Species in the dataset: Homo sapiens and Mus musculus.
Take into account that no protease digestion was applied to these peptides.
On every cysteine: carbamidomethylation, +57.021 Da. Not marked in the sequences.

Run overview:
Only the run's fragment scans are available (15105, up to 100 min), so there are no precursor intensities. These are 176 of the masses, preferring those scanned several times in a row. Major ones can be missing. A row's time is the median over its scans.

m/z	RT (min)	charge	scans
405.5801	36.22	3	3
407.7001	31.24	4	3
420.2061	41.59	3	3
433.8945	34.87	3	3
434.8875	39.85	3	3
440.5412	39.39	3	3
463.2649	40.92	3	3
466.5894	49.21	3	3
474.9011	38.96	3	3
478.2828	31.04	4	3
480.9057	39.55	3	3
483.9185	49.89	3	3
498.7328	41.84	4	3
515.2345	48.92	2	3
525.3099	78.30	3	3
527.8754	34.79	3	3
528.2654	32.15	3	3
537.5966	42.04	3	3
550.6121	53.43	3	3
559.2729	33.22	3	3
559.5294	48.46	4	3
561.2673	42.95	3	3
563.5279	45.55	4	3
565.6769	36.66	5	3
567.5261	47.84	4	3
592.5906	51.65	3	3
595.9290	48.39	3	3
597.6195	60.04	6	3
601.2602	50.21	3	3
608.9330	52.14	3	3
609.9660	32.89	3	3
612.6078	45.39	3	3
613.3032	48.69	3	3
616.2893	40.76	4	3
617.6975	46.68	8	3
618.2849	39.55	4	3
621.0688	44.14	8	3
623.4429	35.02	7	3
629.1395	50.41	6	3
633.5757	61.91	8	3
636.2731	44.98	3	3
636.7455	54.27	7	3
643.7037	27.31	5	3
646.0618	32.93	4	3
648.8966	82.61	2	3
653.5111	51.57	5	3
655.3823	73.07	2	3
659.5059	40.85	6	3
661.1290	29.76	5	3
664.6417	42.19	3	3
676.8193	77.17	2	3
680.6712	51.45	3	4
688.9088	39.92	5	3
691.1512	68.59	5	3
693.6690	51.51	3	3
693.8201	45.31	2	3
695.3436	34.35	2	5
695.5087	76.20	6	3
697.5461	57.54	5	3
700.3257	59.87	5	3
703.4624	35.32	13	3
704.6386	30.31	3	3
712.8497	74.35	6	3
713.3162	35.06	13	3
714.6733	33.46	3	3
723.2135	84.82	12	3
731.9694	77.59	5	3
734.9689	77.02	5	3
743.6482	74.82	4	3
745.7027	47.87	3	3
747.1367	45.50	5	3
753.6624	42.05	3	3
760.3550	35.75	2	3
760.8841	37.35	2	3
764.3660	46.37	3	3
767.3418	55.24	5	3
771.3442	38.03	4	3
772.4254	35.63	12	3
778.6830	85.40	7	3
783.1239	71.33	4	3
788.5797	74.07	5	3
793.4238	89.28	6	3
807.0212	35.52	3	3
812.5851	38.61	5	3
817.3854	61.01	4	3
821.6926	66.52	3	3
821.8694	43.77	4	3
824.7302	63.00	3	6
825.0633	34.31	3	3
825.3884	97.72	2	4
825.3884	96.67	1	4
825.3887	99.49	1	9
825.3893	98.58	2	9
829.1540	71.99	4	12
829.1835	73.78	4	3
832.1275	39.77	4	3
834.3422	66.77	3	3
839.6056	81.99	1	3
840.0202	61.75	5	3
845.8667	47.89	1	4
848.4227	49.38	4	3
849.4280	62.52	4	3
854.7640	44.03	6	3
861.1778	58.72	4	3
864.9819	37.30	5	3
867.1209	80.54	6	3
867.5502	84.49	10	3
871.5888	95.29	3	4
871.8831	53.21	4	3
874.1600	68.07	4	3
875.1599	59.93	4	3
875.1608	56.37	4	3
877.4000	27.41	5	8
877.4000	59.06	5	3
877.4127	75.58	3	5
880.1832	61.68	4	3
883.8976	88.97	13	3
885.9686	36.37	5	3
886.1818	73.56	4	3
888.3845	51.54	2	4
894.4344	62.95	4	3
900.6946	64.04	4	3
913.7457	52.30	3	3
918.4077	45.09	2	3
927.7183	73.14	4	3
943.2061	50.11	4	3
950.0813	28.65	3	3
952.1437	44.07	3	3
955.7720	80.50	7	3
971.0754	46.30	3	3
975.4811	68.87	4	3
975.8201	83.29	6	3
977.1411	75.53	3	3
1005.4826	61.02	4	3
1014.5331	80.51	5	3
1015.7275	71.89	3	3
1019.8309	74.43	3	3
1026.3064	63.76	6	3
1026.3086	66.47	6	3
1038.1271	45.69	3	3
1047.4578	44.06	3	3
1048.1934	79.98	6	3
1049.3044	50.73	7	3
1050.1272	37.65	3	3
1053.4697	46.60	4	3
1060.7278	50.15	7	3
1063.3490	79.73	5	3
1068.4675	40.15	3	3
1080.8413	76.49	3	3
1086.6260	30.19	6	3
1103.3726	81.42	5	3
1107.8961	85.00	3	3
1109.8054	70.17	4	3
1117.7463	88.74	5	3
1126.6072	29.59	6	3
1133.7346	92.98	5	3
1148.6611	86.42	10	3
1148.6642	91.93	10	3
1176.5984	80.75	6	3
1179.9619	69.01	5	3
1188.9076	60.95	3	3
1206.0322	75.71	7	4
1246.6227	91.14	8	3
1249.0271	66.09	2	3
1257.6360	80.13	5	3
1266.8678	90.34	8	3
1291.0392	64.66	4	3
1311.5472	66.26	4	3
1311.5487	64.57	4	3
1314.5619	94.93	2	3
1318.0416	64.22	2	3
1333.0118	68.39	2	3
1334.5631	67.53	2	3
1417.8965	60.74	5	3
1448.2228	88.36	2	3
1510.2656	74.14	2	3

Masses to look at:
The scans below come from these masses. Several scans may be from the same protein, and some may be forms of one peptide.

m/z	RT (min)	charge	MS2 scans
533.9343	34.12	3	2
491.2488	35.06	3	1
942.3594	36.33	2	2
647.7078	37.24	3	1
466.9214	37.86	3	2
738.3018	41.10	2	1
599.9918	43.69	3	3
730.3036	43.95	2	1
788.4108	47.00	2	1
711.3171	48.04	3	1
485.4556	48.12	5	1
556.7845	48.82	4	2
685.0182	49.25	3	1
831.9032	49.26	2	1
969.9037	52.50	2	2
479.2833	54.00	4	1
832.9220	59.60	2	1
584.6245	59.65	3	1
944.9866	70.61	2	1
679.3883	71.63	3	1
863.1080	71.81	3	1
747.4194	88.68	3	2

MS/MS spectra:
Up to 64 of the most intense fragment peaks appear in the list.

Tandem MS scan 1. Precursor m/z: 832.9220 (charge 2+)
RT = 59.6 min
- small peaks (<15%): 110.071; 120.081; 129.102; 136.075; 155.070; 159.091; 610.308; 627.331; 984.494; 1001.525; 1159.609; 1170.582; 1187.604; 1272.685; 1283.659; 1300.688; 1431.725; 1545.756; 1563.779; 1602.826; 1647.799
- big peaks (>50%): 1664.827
Ranked matches:
* RRAQDFVQWLMNT [0.99]
From: Pro-glucagon (GCG, P01275, Homo sapiens)
Fragment annotation: 120.081 -> imm F | 159.091 -> imm W | 610.308 -> b5-NH3+ | 627.331 -> b5+ | 984.494 -> b8-NH3+ | 1001.525 -> b8+ | 1159.609 -> a9+ | 1170.582 -> b9-NH3+ | 1187.604 -> b9+ | 1272.685 -> a10+ | 1283.659 -> b10-NH3+ | 1300.688 -> b10+ | 1431.725 -> b11+ | 1664.827 -> precursor+

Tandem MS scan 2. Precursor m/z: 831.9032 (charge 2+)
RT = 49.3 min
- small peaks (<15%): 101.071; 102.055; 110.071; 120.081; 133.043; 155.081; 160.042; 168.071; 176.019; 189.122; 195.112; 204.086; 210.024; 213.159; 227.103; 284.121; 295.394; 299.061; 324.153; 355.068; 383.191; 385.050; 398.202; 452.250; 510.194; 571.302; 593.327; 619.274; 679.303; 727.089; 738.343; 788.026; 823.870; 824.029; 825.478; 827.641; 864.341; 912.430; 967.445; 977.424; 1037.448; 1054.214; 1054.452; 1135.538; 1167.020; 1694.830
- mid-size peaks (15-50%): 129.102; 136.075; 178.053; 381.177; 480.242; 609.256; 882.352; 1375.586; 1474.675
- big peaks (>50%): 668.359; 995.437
Ranked matches:
* AADHDVGSELPPEGVLG [0.90]
From: ProSAAS (PCSK1N, Q9UHG2, Homo sapiens)
Fragment annotation: 102.055 -> imm E | 110.071 -> imm H | 189.122 -> y2+ | 195.112 -> int PP | 213.159 -> int VL | 227.103 -> int PE | 284.121 -> int PEG | 324.153 -> int PPE | 381.177 -> int PPEG | 383.191 -> int PEGV | 480.242 -> int PPEGV | 510.194 -> b5+ | 571.302 -> y6+ | 593.327 -> int PPEGVL | 609.256 -> b6+ | 668.359 -> y7+ | 679.303 -> b14-H2O++ | 864.341 -> b9-H2O+ | 882.352 -> b9+ | 967.445 -> a10+ | 977.424 -> b10-H2O+ | 995.437 -> b10+ | 1375.586 -> b14+ | 1474.675 -> b15+

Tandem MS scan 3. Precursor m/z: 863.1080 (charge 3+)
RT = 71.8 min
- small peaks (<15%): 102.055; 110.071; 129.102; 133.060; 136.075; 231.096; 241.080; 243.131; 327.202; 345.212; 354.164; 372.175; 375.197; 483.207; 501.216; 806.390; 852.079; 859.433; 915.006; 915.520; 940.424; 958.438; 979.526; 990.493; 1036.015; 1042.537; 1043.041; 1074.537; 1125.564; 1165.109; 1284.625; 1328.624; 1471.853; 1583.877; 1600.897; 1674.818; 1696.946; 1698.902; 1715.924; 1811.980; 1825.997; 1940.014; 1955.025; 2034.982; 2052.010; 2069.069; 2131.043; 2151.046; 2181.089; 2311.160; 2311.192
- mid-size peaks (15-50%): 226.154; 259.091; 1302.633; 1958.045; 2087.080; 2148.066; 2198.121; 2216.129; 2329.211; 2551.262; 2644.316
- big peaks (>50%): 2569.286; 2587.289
Ranked matches:
* EELEEELDEAVERSLKSILNKN [0.90]
From: Neuroendocrine convertase 2 (PCSK2, P16519, Homo sapiens)
Fragment annotation: 102.055 -> a1+ | 133.060 -> y1+ | 231.096 -> a2+ | 241.080 -> b2-H2O+ | 259.091 -> b2+ | 354.164 -> b3-H2O+ | 372.175 -> b3+ | 375.197 -> y3+ | 483.207 -> b4-H2O+ | 501.216 -> b4+ | 915.006 -> y16++ | 979.526 -> y17++ | 1165.109 -> y20++ | 1471.853 -> y13+ | 1583.877 -> y14-NH3+ | 1600.897 -> y14+ | 1698.902 -> y15-NH3+ | 1715.924 -> y15+ | 1811.980 -> y16-NH3+ | 1958.045 -> y17+ | 2069.069 -> y18-H2O+ | 2087.080 -> y18+ | 2198.121 -> y19-H2O+ | 2216.129 -> y19+ | 2311.192 -> y20-H2O+ | 2329.211 -> y20+ | 2587.289 -> precursor+

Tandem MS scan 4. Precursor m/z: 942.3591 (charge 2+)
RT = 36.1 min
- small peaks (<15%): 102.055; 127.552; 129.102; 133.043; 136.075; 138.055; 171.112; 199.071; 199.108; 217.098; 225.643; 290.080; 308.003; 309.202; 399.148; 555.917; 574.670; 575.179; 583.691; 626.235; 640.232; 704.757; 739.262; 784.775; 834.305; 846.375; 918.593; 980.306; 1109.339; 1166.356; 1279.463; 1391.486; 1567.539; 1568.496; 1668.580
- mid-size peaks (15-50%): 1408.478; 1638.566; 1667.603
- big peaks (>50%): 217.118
Ranked matches:
* RCGGCCNDEGLECVPT [0.90]
From: Vascular endothelial growth factor A, long form (VEGFA, P15692, Homo sapiens)
Fragment annotation: 102.055 -> y1-H2O+ | 133.043 -> imm C(cam) | 171.112 -> int GL | 199.108 -> y2-H2O+ | 217.118 -> y2+ | 290.080 -> int EC | 575.179 -> b10-NH3++ | 583.691 -> b10++ | 640.232 -> b11++ | 704.757 -> b12++ | 784.775 -> b13++ | 834.305 -> b14++ | 980.306 -> b8+ | 1109.339 -> b9+ | 1166.356 -> b10+ | 1279.463 -> b11+ | 1391.486 -> b12-NH3+ | 1408.478 -> b12+ | 1667.603 -> b14+

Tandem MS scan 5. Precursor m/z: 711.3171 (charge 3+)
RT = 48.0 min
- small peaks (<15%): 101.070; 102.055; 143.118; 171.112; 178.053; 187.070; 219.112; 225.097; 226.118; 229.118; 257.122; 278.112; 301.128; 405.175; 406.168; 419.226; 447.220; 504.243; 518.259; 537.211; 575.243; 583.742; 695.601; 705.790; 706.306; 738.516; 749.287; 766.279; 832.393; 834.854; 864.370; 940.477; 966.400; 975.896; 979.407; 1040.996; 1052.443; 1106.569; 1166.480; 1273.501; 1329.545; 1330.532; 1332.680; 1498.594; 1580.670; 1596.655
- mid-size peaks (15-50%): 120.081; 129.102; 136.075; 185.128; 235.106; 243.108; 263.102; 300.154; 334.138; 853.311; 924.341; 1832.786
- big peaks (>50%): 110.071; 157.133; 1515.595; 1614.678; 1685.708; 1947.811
Ranked matches:
* ALDFAVGEYNKASNDMYHS [0.99]
From: Cystatin-C (CST3, P01034, Homo sapiens)
Fragment annotation: 102.055 -> imm E | 110.071 -> imm H | 120.081 -> imm F | 136.075 -> imm Y | 143.118 -> int AV-CO | 157.133 -> a2+ | 171.112 -> int AV | 185.128 -> b2+ | 187.070 -> int GE | 219.112 -> int FA | 225.097 -> y2-H2O+ | 229.118 -> int LD | 235.106 -> int DF-CO | 243.108 -> y2+ | 263.102 -> int DF | 278.112 -> int YN | 300.154 -> b3+ | 301.128 -> int YH | 334.138 -> int DFA | 406.168 -> y3+ | 419.226 -> a4+ | 447.220 -> b4+ | 518.259 -> b5+ | 537.211 -> y4+ | 583.742 -> y10++ | 766.279 -> y6+ | 834.854 -> y15-NH3++ | 853.311 -> y7+ | 924.341 -> y8+ | 1052.443 -> y9+ | 1166.480 -> y10+ | 1329.545 -> y11+ | 1498.594 -> y13-NH3+ | 1515.595 -> y13+ | 1596.655 -> y14-H2O+ | 1614.678 -> y14+ | 1685.708 -> y15+ | 1832.786 -> y16+ | 1947.811 -> y17+

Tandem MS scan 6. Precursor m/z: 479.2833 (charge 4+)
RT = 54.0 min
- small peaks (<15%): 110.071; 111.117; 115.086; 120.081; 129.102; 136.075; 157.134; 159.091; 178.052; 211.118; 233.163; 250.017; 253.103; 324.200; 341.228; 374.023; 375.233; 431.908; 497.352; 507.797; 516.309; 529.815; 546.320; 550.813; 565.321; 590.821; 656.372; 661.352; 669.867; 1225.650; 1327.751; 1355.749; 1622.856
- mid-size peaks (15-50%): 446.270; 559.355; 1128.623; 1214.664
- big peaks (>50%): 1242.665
Ranked matches:
* LFIRREQANNILARVT [0.90]
From: Coagulation factor X (F10, P00742, Homo sapiens)
Fragment annotation: 120.081 -> imm F | 233.163 -> a2+ | 341.228 -> int LAR | 375.233 -> y3+ | 446.270 -> y4+ | 507.797 -> b8++ | 559.355 -> y5+ | 669.867 -> b11-NH3++ | 1128.623 -> b9+ | 1214.664 -> a10+ | 1242.665 -> b10+ | 1327.751 -> a11+ | 1355.749 -> b11+

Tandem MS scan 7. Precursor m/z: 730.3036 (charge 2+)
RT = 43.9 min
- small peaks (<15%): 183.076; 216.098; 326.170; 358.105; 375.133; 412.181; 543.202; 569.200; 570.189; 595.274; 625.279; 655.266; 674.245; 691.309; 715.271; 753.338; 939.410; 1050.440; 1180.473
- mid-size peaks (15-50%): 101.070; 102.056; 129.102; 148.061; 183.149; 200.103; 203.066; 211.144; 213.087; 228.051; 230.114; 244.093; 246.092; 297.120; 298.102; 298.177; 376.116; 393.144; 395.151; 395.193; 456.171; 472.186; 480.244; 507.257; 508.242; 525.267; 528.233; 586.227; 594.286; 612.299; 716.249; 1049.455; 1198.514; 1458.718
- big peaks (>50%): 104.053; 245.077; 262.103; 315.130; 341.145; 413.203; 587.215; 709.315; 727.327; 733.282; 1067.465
Ranked matches:
* QADPLSDPDQMNE [0.99]
From: Pro-glucagon (GCG, P01275, Homo sapiens)
Fragment annotation: 101.070 -> a1+ | 102.056 -> imm E | 104.053 -> imm M | 148.061 -> y1+ | 183.076 -> b2-NH3+ | 183.149 -> int PL-CO | 200.103 -> b2+ | 203.066 -> int SD | 211.144 -> int PL | 213.087 -> int DP | 244.093 -> y2-H2O+ | 245.077 -> y2-NH3+ | 246.092 -> int MN | 262.103 -> y2+ | 297.120 -> b3-H2O+ | 298.102 -> b3-NH3+ | 298.177 -> int PLS | 315.130 -> b3+ | 326.170 -> int DPL | 341.145 -> int PDQ | 375.133 -> y3-H2O+ | 376.116 -> y3-NH3+ | 393.144 -> y3+ | 412.181 -> b4+ | 413.203 -> int DPLS | 456.171 -> int DPDQ | 472.186 -> int PDQM | 507.257 -> b5-H2O+ | 508.242 -> b5-NH3+ | 525.267 -> b5+ | 586.227 -> int PDQMN | 594.286 -> b6-H2O+ | 595.274 -> b6-NH3+ | 612.299 -> b6+ | 625.279 -> int PLSDPD | 709.315 -> b7-H2O+ | 715.271 -> y6-H2O+ | 716.249 -> y6-NH3+ | 727.327 -> b7+ | 733.282 -> y6+ | 939.410 -> b9+ | 1049.455 -> b10-H2O+ | 1050.440 -> b10-NH3+ | 1067.465 -> b10+ | 1198.514 -> b11+

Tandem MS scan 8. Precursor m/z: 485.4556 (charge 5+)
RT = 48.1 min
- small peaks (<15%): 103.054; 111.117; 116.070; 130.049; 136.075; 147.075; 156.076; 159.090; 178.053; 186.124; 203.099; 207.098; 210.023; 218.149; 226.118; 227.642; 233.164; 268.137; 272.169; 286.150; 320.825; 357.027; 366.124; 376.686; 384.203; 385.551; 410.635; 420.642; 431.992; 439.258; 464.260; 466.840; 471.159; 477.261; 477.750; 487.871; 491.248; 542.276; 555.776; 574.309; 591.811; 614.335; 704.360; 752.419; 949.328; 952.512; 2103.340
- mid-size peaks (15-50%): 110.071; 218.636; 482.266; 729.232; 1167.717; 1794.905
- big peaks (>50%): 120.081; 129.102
Ranked matches:
* ERPVFTNHFLVELHKGGEDKA [0.90]
From: Neuroendocrine convertase 2 (PCSK2, P16519, Homo sapiens)
Fragment annotation: 110.071 -> imm H | 120.081 -> imm F | 186.124 -> int KG | 218.149 -> y2+ | 268.137 -> b2-H2O+ | 286.150 -> b2+ | 464.260 -> b4-H2O+ | 477.750 -> y9++ | 482.266 -> b4+ | 491.248 -> b8++ | 542.276 -> y10++ | 555.776 -> b9-H2O++ | 591.811 -> y11++ | 704.360 -> y7+ | 1794.905 -> y16+

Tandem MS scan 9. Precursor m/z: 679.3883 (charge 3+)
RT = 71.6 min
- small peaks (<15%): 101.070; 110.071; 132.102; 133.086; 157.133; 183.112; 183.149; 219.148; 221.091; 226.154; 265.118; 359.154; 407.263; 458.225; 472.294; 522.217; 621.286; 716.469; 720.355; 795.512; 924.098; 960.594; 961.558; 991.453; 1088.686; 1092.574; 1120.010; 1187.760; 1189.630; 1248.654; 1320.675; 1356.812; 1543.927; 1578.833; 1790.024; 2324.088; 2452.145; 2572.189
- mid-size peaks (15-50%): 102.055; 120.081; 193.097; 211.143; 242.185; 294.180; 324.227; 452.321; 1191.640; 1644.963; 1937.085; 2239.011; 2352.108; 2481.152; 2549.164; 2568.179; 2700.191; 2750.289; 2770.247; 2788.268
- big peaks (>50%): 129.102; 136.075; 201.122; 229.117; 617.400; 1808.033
Ranked matches:
* VEYTEQVVKLMVPLLKF [0.99]
From: Importin-5 (IPO5, O00410, Homo sapiens) (or a close relative)
Fragment annotation: 101.070 -> imm Q | 102.055 -> imm E | 120.081 -> imm F | 136.075 -> imm Y | 183.149 -> int PL-CO | 201.122 -> a2+ | 211.143 -> int PL | 229.117 -> b2+ | 242.185 -> int KL | 265.118 -> int YT | 294.180 -> y2+ | 324.227 -> int PLL | 359.154 -> int TEQ | 407.263 -> y3+ | 452.321 -> int PLLK | 458.225 -> int TEQV | 472.294 -> int VKLM | 522.217 -> int YTEQ | 617.400 -> y5+ | 716.469 -> y6+ | 960.594 -> y8+ | 1088.686 -> y9+ | 1187.760 -> y10+ | 1189.630 -> b10+ | 1320.675 -> b11+ | 1543.927 -> y13+ | 1644.963 -> y14+ | 1790.024 -> y15-H2O+ | 1808.033 -> y15+ | 1937.085 -> y16+

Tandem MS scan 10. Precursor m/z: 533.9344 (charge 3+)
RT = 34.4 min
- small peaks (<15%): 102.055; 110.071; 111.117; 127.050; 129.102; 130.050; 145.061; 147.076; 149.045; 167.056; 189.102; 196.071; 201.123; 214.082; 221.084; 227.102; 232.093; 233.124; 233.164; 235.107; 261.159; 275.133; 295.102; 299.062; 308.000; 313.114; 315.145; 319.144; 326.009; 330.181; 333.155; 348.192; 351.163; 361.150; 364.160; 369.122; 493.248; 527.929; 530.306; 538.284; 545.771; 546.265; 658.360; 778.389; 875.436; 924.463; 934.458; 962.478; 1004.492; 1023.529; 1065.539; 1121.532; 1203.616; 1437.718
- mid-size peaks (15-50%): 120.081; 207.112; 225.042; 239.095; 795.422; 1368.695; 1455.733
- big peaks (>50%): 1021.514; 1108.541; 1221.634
Ranked matches:
* GSSFLSPEHQRVQQ [0.99]
From: Appetite-regulating hormone (GHRL, Q9UBU3, Homo sapiens)
Fragment annotation: 102.055 -> imm E | 110.071 -> imm H | 120.081 -> imm F | 127.050 -> b2-H2O+ | 130.050 -> y1-NH3+ | 145.061 -> b2+ | 147.076 -> y1+ | 201.123 -> int LS | 207.112 -> int SF-CO | 214.082 -> b3-H2O+ | 227.102 -> int PE | 232.093 -> b3+ | 233.164 -> int FL-CO | 235.107 -> int SF | 261.159 -> int FL | 275.133 -> y2+ | 330.181 -> int SFL-H2O | 348.192 -> int SFL | 361.150 -> b4-H2O+ | 364.160 -> int PEH | 527.929 -> precursor-H2O+++ | 530.306 -> y4+ | 545.771 -> y9-H2O++ | 546.265 -> y9-NH3++ | 658.360 -> y5+ | 778.389 -> y6-NH3+ | 795.422 -> y6+ | 924.463 -> y7+ | 1004.492 -> y8-NH3+ | 1021.514 -> y8+ | 1108.541 -> y9+ | 1203.616 -> y10-H2O+ | 1221.634 -> y10+ | 1368.695 -> y11+ | 1437.718 -> y12-H2O+ | 1455.733 -> y12+

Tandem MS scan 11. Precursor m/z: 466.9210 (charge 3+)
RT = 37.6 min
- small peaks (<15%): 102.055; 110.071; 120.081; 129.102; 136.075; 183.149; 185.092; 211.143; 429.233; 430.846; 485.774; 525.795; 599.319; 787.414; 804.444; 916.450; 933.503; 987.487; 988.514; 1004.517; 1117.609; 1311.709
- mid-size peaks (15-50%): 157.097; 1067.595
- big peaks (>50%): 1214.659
Ranked matches:
* SPPLAETGAPRRF [0.99]
From: ProSAAS (PCSK1N, Q9UHG2, Homo sapiens)
Fragment annotation: 102.055 -> imm E | 120.081 -> imm F | 157.097 -> a2+ | 183.149 -> int PL-CO | 185.092 -> b2+ | 211.143 -> int PL | 599.319 -> y11-NH3++ | 787.414 -> y7-NH3+ | 804.444 -> y7+ | 916.450 -> y8-NH3+ | 987.487 -> y9-NH3+ | 1004.517 -> y9+ | 1117.609 -> y10+ | 1214.659 -> y11+ | 1311.709 -> y12+

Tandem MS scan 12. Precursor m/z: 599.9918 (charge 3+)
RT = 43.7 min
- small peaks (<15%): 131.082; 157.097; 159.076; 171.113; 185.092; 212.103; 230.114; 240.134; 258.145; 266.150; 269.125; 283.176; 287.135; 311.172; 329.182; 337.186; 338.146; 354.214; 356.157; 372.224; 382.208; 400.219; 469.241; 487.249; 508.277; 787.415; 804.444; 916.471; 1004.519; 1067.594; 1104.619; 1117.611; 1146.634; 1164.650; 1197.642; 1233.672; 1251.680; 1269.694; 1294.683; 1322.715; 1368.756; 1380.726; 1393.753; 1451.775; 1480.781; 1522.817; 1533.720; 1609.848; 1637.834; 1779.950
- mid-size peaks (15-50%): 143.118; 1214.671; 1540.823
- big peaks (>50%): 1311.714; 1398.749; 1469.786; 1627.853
Compared with scan 11, this peptide measures about 399.21 Da heavier. Shared peaks include that scan's y7+, y9+, y10+, y11+ and y12+.
Ranked matches:
* GLSAASPPLAETGAPRRF [0.99]
From: ProSAAS (PCSK1N, Q9UHG2, Homo sapiens)
Fragment annotation: 131.082 -> int SA-CO | 143.118 -> a2+ | 157.097 -> int SP-CO | 159.076 -> int SA | 171.113 -> b2+ | 185.092 -> int SP | 212.103 -> int SAA-H2O | 230.114 -> int SAA | 240.134 -> b3-H2O+ | 258.145 -> b3+ | 311.172 -> b4-H2O+ | 329.182 -> b4+ | 372.224 -> a5+ | 382.208 -> b5-H2O+ | 400.219 -> b5+ | 469.241 -> b6-H2O+ | 487.249 -> b6+ | 508.277 -> int PPLAE | 787.415 -> y7-NH3+ | 804.444 -> y7+ | 916.471 -> y8-NH3+ | 1004.519 -> y9+ | 1117.611 -> y10+ | 1197.642 -> y11-NH3+ | 1214.671 -> y11+ | 1294.683 -> y12-NH3+ | 1311.714 -> y12+ | 1380.726 -> y13-H2O+ | 1398.749 -> y13+ | 1451.775 -> y14-H2O+ | 1469.786 -> y14+ | 1522.817 -> y15-H2O+ | 1540.823 -> y15+ | 1609.848 -> y16-H2O+ | 1627.853 -> y16+

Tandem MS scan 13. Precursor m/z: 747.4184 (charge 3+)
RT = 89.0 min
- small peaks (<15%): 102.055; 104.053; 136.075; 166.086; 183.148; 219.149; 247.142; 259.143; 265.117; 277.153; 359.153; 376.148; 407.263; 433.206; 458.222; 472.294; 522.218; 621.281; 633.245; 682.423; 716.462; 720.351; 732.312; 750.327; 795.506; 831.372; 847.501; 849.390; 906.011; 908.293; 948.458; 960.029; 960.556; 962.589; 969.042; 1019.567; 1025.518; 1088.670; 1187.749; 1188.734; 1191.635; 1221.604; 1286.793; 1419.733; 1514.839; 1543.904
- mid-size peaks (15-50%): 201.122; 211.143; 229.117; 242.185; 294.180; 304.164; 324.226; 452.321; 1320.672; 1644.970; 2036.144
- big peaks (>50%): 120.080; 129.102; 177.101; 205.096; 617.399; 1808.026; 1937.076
Relative to scan 9, the neutral mass is about 204.09 Da heavier. Shared peaks include scan 9's y5+, y6+, y9+, y10+, y13+, y14+, y15+ and y16+. Shifted by that mass: that scan's b2+ to 433.206 (b4+ here).
Ranked matches:
* GFVEYTEQVVKLMVPLLKF [0.99]
From: Importin-5 (IPO5, O00410, Homo sapiens) (or a close relative)
Fragment annotation: 102.055 -> imm E | 104.053 -> imm M | 120.080 -> imm F | 136.075 -> imm Y | 166.086 -> y1+ | 177.101 -> a2+ | 183.148 -> int PL-CO | 201.122 -> int VE-CO | 205.096 -> b2+ | 211.143 -> int PL | 219.149 -> int FV-CO | 229.117 -> int VE | 242.185 -> int KL | 247.142 -> int FV | 265.117 -> int YT | 277.153 -> y2-NH3+ | 294.180 -> y2+ | 304.164 -> b3+ | 324.226 -> int PLL | 359.153 -> int TEQ | 407.263 -> y3+ | 433.206 -> b4+ | 452.321 -> int PLLK | 458.222 -> int TEQV | 472.294 -> int VKLM | 522.218 -> int YTEQ | 617.399 -> y5+ | 716.462 -> y6+ | 847.501 -> y7+ | 960.029 -> y16-H2O++ | 969.042 -> y16++ | 1088.670 -> y9+ | 1187.749 -> y10+ | 1543.904 -> y13+ | 1644.970 -> y14+ | 1808.026 -> y15+ | 1937.076 -> y16+ | 2036.144 -> y17+

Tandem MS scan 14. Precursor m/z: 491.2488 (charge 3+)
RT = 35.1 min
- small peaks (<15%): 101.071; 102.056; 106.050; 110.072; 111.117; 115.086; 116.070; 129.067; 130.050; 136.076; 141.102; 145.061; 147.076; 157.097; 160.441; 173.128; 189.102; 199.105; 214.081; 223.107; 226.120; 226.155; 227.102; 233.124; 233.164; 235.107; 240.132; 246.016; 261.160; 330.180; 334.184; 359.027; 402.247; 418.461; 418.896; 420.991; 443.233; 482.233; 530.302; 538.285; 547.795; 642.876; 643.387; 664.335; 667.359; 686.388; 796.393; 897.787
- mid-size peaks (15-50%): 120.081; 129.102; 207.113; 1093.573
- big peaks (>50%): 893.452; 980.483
Compared with scan 10, the neutral mass is about 128.06 Da lighter. Shared peaks include scan 10's b2+ and y1+. Moved by the same mass: scan 10's y4+ to 402.247 (y3+ here), y5+ to 530.302 (y4+ here), y6+ to 667.359 (y5+ here), y7+ to 796.393 (y6+ here), y8+ to 893.452 (y7+ here).
Ranked matches:
* GSSFLSPEHQRVQ [0.99]
From: Appetite-regulating hormone (GHRL, Q9UBU3, Homo sapiens)
Fragment annotation: 101.071 -> imm Q | 102.056 -> imm E | 110.072 -> imm H | 120.081 -> imm F | 130.050 -> y1-NH3+ | 145.061 -> b2+ | 147.076 -> y1+ | 199.105 -> int PE-CO | 207.113 -> int SF-CO | 214.081 -> b3-H2O+ | 227.102 -> int PE | 233.164 -> int FL-CO | 235.107 -> int SF | 261.160 -> int FL | 334.184 -> y5++ | 402.247 -> y3+ | 482.233 -> y8-NH3++ | 530.302 -> y4+ | 538.285 -> y9-H2O++ | 664.335 -> y11++ | 667.359 -> y5+ | 796.393 -> y6+ | 893.452 -> y7+ | 980.483 -> y8+ | 1093.573 -> y9+

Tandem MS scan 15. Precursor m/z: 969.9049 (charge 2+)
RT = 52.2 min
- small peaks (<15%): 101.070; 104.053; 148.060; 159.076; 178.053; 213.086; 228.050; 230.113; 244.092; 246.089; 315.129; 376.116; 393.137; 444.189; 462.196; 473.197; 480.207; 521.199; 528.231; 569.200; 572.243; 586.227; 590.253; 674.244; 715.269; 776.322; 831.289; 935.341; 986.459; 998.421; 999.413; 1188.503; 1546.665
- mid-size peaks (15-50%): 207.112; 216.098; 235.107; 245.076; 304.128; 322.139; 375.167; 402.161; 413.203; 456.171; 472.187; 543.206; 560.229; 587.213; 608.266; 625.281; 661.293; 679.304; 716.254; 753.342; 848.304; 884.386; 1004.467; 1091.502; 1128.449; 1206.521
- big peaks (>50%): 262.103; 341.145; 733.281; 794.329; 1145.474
Compared with scan 7, the neutral mass is about 479.20 Da heavier. The peaks in common include that scan's y1+, y2+ and y6+. Moved by the same mass: scan 7's b2+ to 679.304 (b7+ here), b3+ to 794.329 (b8+ here), b5+ to 1004.467 (b10+ here), b6+ to 1091.502 (b11+ here), b7+ to 1206.521 (b12+ here).
Ranked matches:
* SFSASQADPLSDPDQMNE [0.99]
From: Pro-glucagon (GCG, P01275, Homo sapiens)
Fragment annotation: 101.070 -> imm Q | 104.053 -> imm M | 148.060 -> y1+ | 159.076 -> int SA | 207.112 -> a2+ | 213.086 -> int DP | 216.098 -> int SQ | 235.107 -> b2+ | 244.092 -> y2-H2O+ | 245.076 -> y2-NH3+ | 246.089 -> int MN | 262.103 -> y2+ | 304.128 -> b3-H2O+ | 315.129 -> int QAD | 322.139 -> b3+ | 341.145 -> int PDQ | 375.167 -> b4-H2O+ | 376.116 -> y3-NH3+ | 402.161 -> int SQAD | 413.203 -> int DPLS | 456.171 -> int DPDQ | 462.196 -> b5-H2O+ | 472.187 -> int PDQM | 480.207 -> b5+ | 521.199 -> y4+ | 586.227 -> int PDQMN | 590.253 -> b6-H2O+ | 608.266 -> b6+ | 625.281 -> int PLSDPD | 661.293 -> b7-H2O+ | 679.304 -> b7+ | 715.269 -> y6-H2O+ | 716.254 -> y6-NH3+ | 733.281 -> y6+ | 776.322 -> b8-H2O+ | 794.329 -> b8+ | 831.289 -> y7-NH3+ | 848.304 -> y7+ | 935.341 -> y8+ | 986.459 -> b10-H2O+ | 1004.467 -> b10+ | 1091.502 -> b11+ | 1128.449 -> y10-NH3+ | 1145.474 -> y10+ | 1188.503 -> b12-H2O+ | 1206.521 -> b12+ | 1546.665 -> b15+

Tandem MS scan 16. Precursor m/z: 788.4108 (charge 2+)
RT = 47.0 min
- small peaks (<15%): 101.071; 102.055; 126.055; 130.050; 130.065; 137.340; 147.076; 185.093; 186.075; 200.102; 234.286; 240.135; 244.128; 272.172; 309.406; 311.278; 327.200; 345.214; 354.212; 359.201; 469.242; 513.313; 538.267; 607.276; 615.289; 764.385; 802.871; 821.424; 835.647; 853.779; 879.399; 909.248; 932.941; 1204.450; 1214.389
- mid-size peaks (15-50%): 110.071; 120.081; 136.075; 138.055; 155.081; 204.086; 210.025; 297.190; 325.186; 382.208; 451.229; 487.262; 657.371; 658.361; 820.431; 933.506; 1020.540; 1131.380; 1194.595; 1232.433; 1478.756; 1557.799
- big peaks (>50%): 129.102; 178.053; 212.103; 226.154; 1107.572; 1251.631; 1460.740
Ranked matches:
* PGGLGSSSLYGLGASRP [0.99]
From: Keratin, type II cytoskeletal 7 (KRT7, P08729, Homo sapiens) (or a close relative)
Fragment annotation: 136.075 -> imm Y | 155.081 -> b2+ | 212.103 -> b3+ | 272.172 -> y2+ | 297.190 -> a4+ | 325.186 -> b4+ | 354.212 -> a5+ | 359.201 -> y3+ | 382.208 -> b5+ | 451.229 -> b6-H2O+ | 469.242 -> b6+ | 487.262 -> y5+ | 538.267 -> b7-H2O+ | 657.371 -> y7+ | 820.431 -> y8+ | 933.506 -> y9+ | 1020.540 -> y10+ | 1107.572 -> y11+ | 1194.595 -> y12+ | 1251.631 -> y13+ | 1460.740 -> b16+ | 1478.756 -> y16+

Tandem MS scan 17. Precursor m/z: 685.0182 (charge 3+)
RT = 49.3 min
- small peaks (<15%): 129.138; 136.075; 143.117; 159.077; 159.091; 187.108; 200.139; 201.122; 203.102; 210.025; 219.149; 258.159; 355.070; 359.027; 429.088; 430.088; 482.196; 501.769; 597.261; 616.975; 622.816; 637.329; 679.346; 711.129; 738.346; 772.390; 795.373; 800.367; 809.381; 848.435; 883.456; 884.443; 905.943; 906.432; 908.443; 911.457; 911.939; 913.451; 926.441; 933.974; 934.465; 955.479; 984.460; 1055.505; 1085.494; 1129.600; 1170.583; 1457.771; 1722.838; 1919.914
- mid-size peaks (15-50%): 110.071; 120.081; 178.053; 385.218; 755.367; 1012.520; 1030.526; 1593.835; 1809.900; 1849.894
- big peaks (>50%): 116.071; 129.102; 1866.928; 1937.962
Ranked matches:
* RLDPSDAKFVDVIHTDGAP [0.99]
From: Pancreatic triacylglycerol lipase (PNLIP, P16233, Homo sapiens)
Fragment annotation: 110.071 -> imm H | 116.071 -> y1+ | 120.081 -> imm F | 187.108 -> y2+ | 200.139 -> int AK | 385.218 -> b3+ | 597.261 -> y6+ | 622.816 -> b11++ | 679.346 -> precursor-NH3+++ | 738.346 -> b7-NH3+ | 755.367 -> b7+ | 883.456 -> b8+ | 906.432 -> y9-H2O+ | 933.974 -> b17++ | 1012.520 -> b9-H2O+ | 1030.526 -> b9+ | 1129.600 -> b10+ | 1170.583 -> y11+ | 1593.835 -> b14+ | 1809.900 -> b16+ | 1849.894 -> b17-NH3+ | 1866.928 -> b17+ | 1937.962 -> b18+

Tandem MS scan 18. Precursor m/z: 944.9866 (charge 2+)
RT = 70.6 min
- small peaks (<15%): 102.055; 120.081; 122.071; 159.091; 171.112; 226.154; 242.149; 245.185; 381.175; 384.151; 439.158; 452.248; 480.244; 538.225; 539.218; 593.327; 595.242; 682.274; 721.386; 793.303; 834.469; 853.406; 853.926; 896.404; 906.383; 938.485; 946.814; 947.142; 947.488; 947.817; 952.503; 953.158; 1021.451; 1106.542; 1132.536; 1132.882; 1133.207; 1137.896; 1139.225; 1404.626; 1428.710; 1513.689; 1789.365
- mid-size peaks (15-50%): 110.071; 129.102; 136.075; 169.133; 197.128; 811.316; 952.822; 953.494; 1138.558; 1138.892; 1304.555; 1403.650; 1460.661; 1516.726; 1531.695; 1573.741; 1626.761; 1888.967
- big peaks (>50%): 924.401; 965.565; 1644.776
Ranked matches:
* ADHDVGSELPPEGVLGALL [0.99]
From: ProSAAS (PCSK1N, Q9UHG2, Homo sapiens)
Fragment annotation: 102.055 -> imm E | 110.071 -> imm H | 171.112 -> int LG | 242.149 -> int LGA | 245.185 -> y2+ | 381.175 -> int PPEG | 439.158 -> b4+ | 480.244 -> int PPEGV | 538.225 -> b5+ | 593.327 -> int PPEGVL | 595.242 -> b6+ | 682.274 -> b7+ | 793.303 -> b8-H2O+ | 811.316 -> b8+ | 896.404 -> a9+ | 906.383 -> b9-H2O+ | 924.401 -> b9+ | 965.565 -> y10+ | 1021.451 -> b10+ | 1304.555 -> b13+ | 1403.650 -> b14+ | 1516.726 -> b15+ | 1573.741 -> b16+ | 1626.761 -> b17-H2O+ | 1644.776 -> b17+ | 1888.967 -> precursor+

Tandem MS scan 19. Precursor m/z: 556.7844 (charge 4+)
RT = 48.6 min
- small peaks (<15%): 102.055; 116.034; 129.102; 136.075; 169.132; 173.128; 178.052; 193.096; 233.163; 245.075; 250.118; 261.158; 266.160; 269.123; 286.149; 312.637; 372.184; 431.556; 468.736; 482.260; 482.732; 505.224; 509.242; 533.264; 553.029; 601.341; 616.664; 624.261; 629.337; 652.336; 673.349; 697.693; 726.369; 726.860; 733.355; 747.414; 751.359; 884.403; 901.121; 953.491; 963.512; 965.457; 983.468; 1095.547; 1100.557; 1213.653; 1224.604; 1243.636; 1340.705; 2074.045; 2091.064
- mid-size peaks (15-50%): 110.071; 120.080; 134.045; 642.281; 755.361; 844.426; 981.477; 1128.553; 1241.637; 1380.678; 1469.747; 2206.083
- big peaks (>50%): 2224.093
Ranked matches:
* ERPVFTNHFLVELHKGGED [0.95]
From: Neuroendocrine convertase 2 (PCSK2, P16519, Homo sapiens)
Fragment annotation: 102.055 -> a1+ | 110.071 -> imm H | 116.034 -> y1-H2O+ | 120.080 -> imm F | 134.045 -> y1+ | 233.163 -> int FL-CO | 245.075 -> y2-H2O+ | 261.158 -> int FL | 266.160 -> int HK | 269.123 -> b2-NH3+ | 286.149 -> b2+ | 312.637 -> y6-H2O++ | 372.184 -> int KGGE | 482.732 -> b8-NH3++ | 505.224 -> y5+ | 601.341 -> a5+ | 616.664 -> b15+++ | 629.337 -> b5+ | 642.281 -> y6+ | 697.693 -> b18+++ | 726.369 -> b12-H2O++ | 726.860 -> b12-NH3++ | 755.361 -> y7+ | 844.426 -> b7+ | 884.403 -> y8+ | 953.491 -> a8+ | 965.457 -> y9-H2O+ | 981.477 -> b8+ | 983.468 -> y9+ | 1100.557 -> a9+ | 1128.553 -> b9+ | 1224.604 -> b10-NH3+ | 1241.637 -> b10+ | 1243.636 -> y11+ | 1340.705 -> b11+ | 1380.678 -> y12+ | 1469.747 -> b12+ | 2074.045 -> b18-NH3+ | 2091.064 -> b18+ | 2224.093 -> precursor+

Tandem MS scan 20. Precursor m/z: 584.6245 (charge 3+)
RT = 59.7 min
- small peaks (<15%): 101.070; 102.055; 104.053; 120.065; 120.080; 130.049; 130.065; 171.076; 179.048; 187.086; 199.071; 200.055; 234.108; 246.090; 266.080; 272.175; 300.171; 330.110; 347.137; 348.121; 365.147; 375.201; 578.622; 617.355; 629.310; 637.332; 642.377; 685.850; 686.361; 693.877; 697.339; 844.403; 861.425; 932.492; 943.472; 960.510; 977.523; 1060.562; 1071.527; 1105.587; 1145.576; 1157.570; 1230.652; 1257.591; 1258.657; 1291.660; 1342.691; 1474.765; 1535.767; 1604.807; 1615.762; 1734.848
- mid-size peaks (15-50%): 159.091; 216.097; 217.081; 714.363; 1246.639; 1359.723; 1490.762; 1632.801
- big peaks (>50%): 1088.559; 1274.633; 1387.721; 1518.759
Against scan 1, the neutral mass is about 87.02 Da heavier. Shifted by that mass: scan 1's b5+ to 714.363 (b6+ here), b8+ to 1088.559 (b9+ here), b9+ to 1274.633 (b10+ here), b10+ to 1387.721 (b11+ here), b11+ to 1518.759 (b12+ here).
Ranked matches:
* SRRAQDFVQWLMNT [0.99]
From: Pro-glucagon (GCG, P01275, Homo sapiens)
Fragment annotation: 101.070 -> imm Q | 102.055 -> y1-H2O+ | 104.053 -> imm M | 120.065 -> y1+ | 120.080 -> imm F | 159.091 -> imm W | 216.097 -> y2-H2O+ | 217.081 -> y2-NH3+ | 234.108 -> y2+ | 246.090 -> int MN | 300.171 -> b5++ | 347.137 -> y3-H2O+ | 348.121 -> y3-NH3+ | 365.147 -> y3+ | 375.201 -> int FVQ | 578.622 -> precursor-H2O+++ | 629.310 -> b10-NH3++ | 685.850 -> b11-NH3++ | 697.339 -> b6-NH3+ | 714.363 -> b6+ | 844.403 -> b7-NH3+ | 861.425 -> b7+ | 943.472 -> b8-NH3+ | 1060.562 -> a9+ | 1071.527 -> b9-NH3+ | 1088.559 -> b9+ | 1246.639 -> a10+ | 1274.633 -> b10+ | 1359.723 -> a11+ | 1387.721 -> b11+ | 1490.762 -> a12+ | 1518.759 -> b12+ | 1604.807 -> a13+ | 1615.762 -> b13-NH3+ | 1632.801 -> b13+

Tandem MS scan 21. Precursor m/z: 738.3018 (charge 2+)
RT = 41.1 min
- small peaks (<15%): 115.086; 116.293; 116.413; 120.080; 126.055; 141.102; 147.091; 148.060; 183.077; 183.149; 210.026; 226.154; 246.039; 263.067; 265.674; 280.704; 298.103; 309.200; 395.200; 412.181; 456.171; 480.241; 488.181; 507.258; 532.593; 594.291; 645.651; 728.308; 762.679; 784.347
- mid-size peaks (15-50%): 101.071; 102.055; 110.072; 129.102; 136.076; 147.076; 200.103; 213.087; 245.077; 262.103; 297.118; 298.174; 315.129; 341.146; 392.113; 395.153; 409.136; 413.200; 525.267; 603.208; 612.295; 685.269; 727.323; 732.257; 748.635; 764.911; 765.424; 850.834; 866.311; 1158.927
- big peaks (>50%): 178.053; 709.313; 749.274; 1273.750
Against scan 7, this peptide measures about 16.00 Da heavier. Recurring here: scan 7's b2+, b3+, b4+, b5+, b6+, b7+, y1+ and y2+. Shifted by that mass: scan 7's y3+ to 409.136, y6+ to 749.274.
Ranked matches:
* QADPLSDPDQM[+15.9949]NE [0.99]
From: Pro-glucagon (GCG, P01275, Homo sapiens)
Fragment annotation: 101.071 -> a1+ | 102.055 -> imm E | 148.060 -> y1+ | 183.077 -> b2-NH3+ | 200.103 -> b2+ | 213.087 -> int DP | 245.077 -> y2-NH3+ | 262.103 -> y2+ | 297.118 -> b3-H2O+ | 298.103 -> b3-NH3+ | 298.174 -> int PLS | 315.129 -> b3+ | 341.146 -> int PDQ | 392.113 -> y3-NH3+ | 395.153 -> b4-NH3+ | 409.136 -> y3+ | 412.181 -> b4+ | 413.200 -> int DPLS | 456.171 -> int DPDQ | 488.181 -> int PDQM[+15.9949] | 507.258 -> b5-H2O+ | 525.267 -> b5+ | 594.291 -> b6-H2O+ | 612.295 -> b6+ | 709.313 -> b7-H2O+ | 727.323 -> b7+ | 732.257 -> y6-NH3+ | 749.274 -> y6+

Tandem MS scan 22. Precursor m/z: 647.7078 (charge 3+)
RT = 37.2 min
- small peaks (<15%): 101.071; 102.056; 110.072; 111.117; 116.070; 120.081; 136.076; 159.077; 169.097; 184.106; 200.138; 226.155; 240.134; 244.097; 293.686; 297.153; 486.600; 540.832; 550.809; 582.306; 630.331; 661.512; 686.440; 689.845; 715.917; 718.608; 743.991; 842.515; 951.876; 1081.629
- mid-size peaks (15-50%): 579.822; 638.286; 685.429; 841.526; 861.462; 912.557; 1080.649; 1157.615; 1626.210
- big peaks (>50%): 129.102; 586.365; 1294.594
Ranked matches:
* KTTTLSGTAPAAGVVPSRVK [0.90]
From: Microtubule-associated protein 4 (MAP4, P27816, Homo sapiens)
Fragment annotation: 129.102 -> y1-H2O+ | 240.134 -> int APA | 293.686 -> y5++ | 297.153 -> int PAAG | 540.832 -> y11++ | 550.809 -> b12++ | 586.365 -> y5+ | 685.429 -> y6+ | 841.526 -> y8+ | 861.462 -> b9+ | 912.557 -> y9+ | 1080.649 -> y11+ | 1157.615 -> b13+

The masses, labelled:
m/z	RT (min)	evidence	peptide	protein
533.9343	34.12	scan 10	GSSFLSPEHQRVQQ	GHRL
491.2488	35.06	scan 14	GSSFLSPEHQRVQ	GHRL
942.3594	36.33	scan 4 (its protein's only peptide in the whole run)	RCGGCCNDEGLECVPT	VEGFA (rests on one peptide)
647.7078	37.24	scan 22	KTTTLSGTAPAAGVVPSRVK	MAP4
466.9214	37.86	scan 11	SPPLAETGAPRRF	PCSK1N
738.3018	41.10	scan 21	QADPLSDPDQM[+15.9949]NE	GCG
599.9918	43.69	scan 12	GLSAASPPLAETGAPRRF	PCSK1N
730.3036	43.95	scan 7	QADPLSDPDQMNE	GCG
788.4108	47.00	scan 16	PGGLGSSSLYGLGASRP	KRT7 (or a close relative)
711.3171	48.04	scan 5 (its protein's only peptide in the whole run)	ALDFAVGEYNKASNDMYHS	CST3 (rests on one peptide)
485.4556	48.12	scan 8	ERPVFTNHFLVELHKGGEDKA	PCSK2
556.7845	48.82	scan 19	ERPVFTNHFLVELHKGGED	PCSK2
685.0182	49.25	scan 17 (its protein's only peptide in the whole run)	RLDPSDAKFVDVIHTDGAP	PNLIP (rests on one peptide)
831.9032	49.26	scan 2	AADHDVGSELPPEGVLG	PCSK1N
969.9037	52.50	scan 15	SFSASQADPLSDPDQMNE	GCG
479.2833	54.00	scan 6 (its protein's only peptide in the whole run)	LFIRREQANNILARVT	F10 (rests on one peptide)
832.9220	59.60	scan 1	RRAQDFVQWLMNT	GCG
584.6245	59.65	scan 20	SRRAQDFVQWLMNT	GCG
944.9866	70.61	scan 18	ADHDVGSELPPEGVLGALL	PCSK1N
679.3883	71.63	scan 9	VEYTEQVVKLMVPLLKF	IPO5 (or a close relative)
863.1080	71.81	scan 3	EELEEELDEAVERSLKSILNKN	PCSK2
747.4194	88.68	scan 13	GFVEYTEQVVKLMVPLLKF	IPO5 (or a close relative)

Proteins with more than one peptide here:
- Scans 1, 7, 15, 20 and 21: 4 peptides of Pro-glucagon (GCG, P01275, Homo sapiens). These scans cover residues 32-49 and 68-81 of its 180 residues.
- Scans 2, 11, 12 and 18: 4 peptides of ProSAAS (PCSK1N, Q9UHG2, Homo sapiens). These scans cover residues 42-59 and 221-240 of its 260 residues.
- Scans 3, 8 and 19: 3 peptides of Neuroendocrine convertase 2 (PCSK2, P16519, Homo sapiens). These scans cover residues 26-46 and 617-638 of its 638 residues.
- Scans 9 and 13: 2 peptides of Importin-5 (IPO5, O00410, Homo sapiens). These scans cover residues 695-713 of its 1097 residues. Each could also come from a close relative.
- Scans 10 and 14: 2 peptides of Appetite-regulating hormone (GHRL, Q9UBU3, Homo sapiens). These scans cover residues 24-37 of its 117 residues.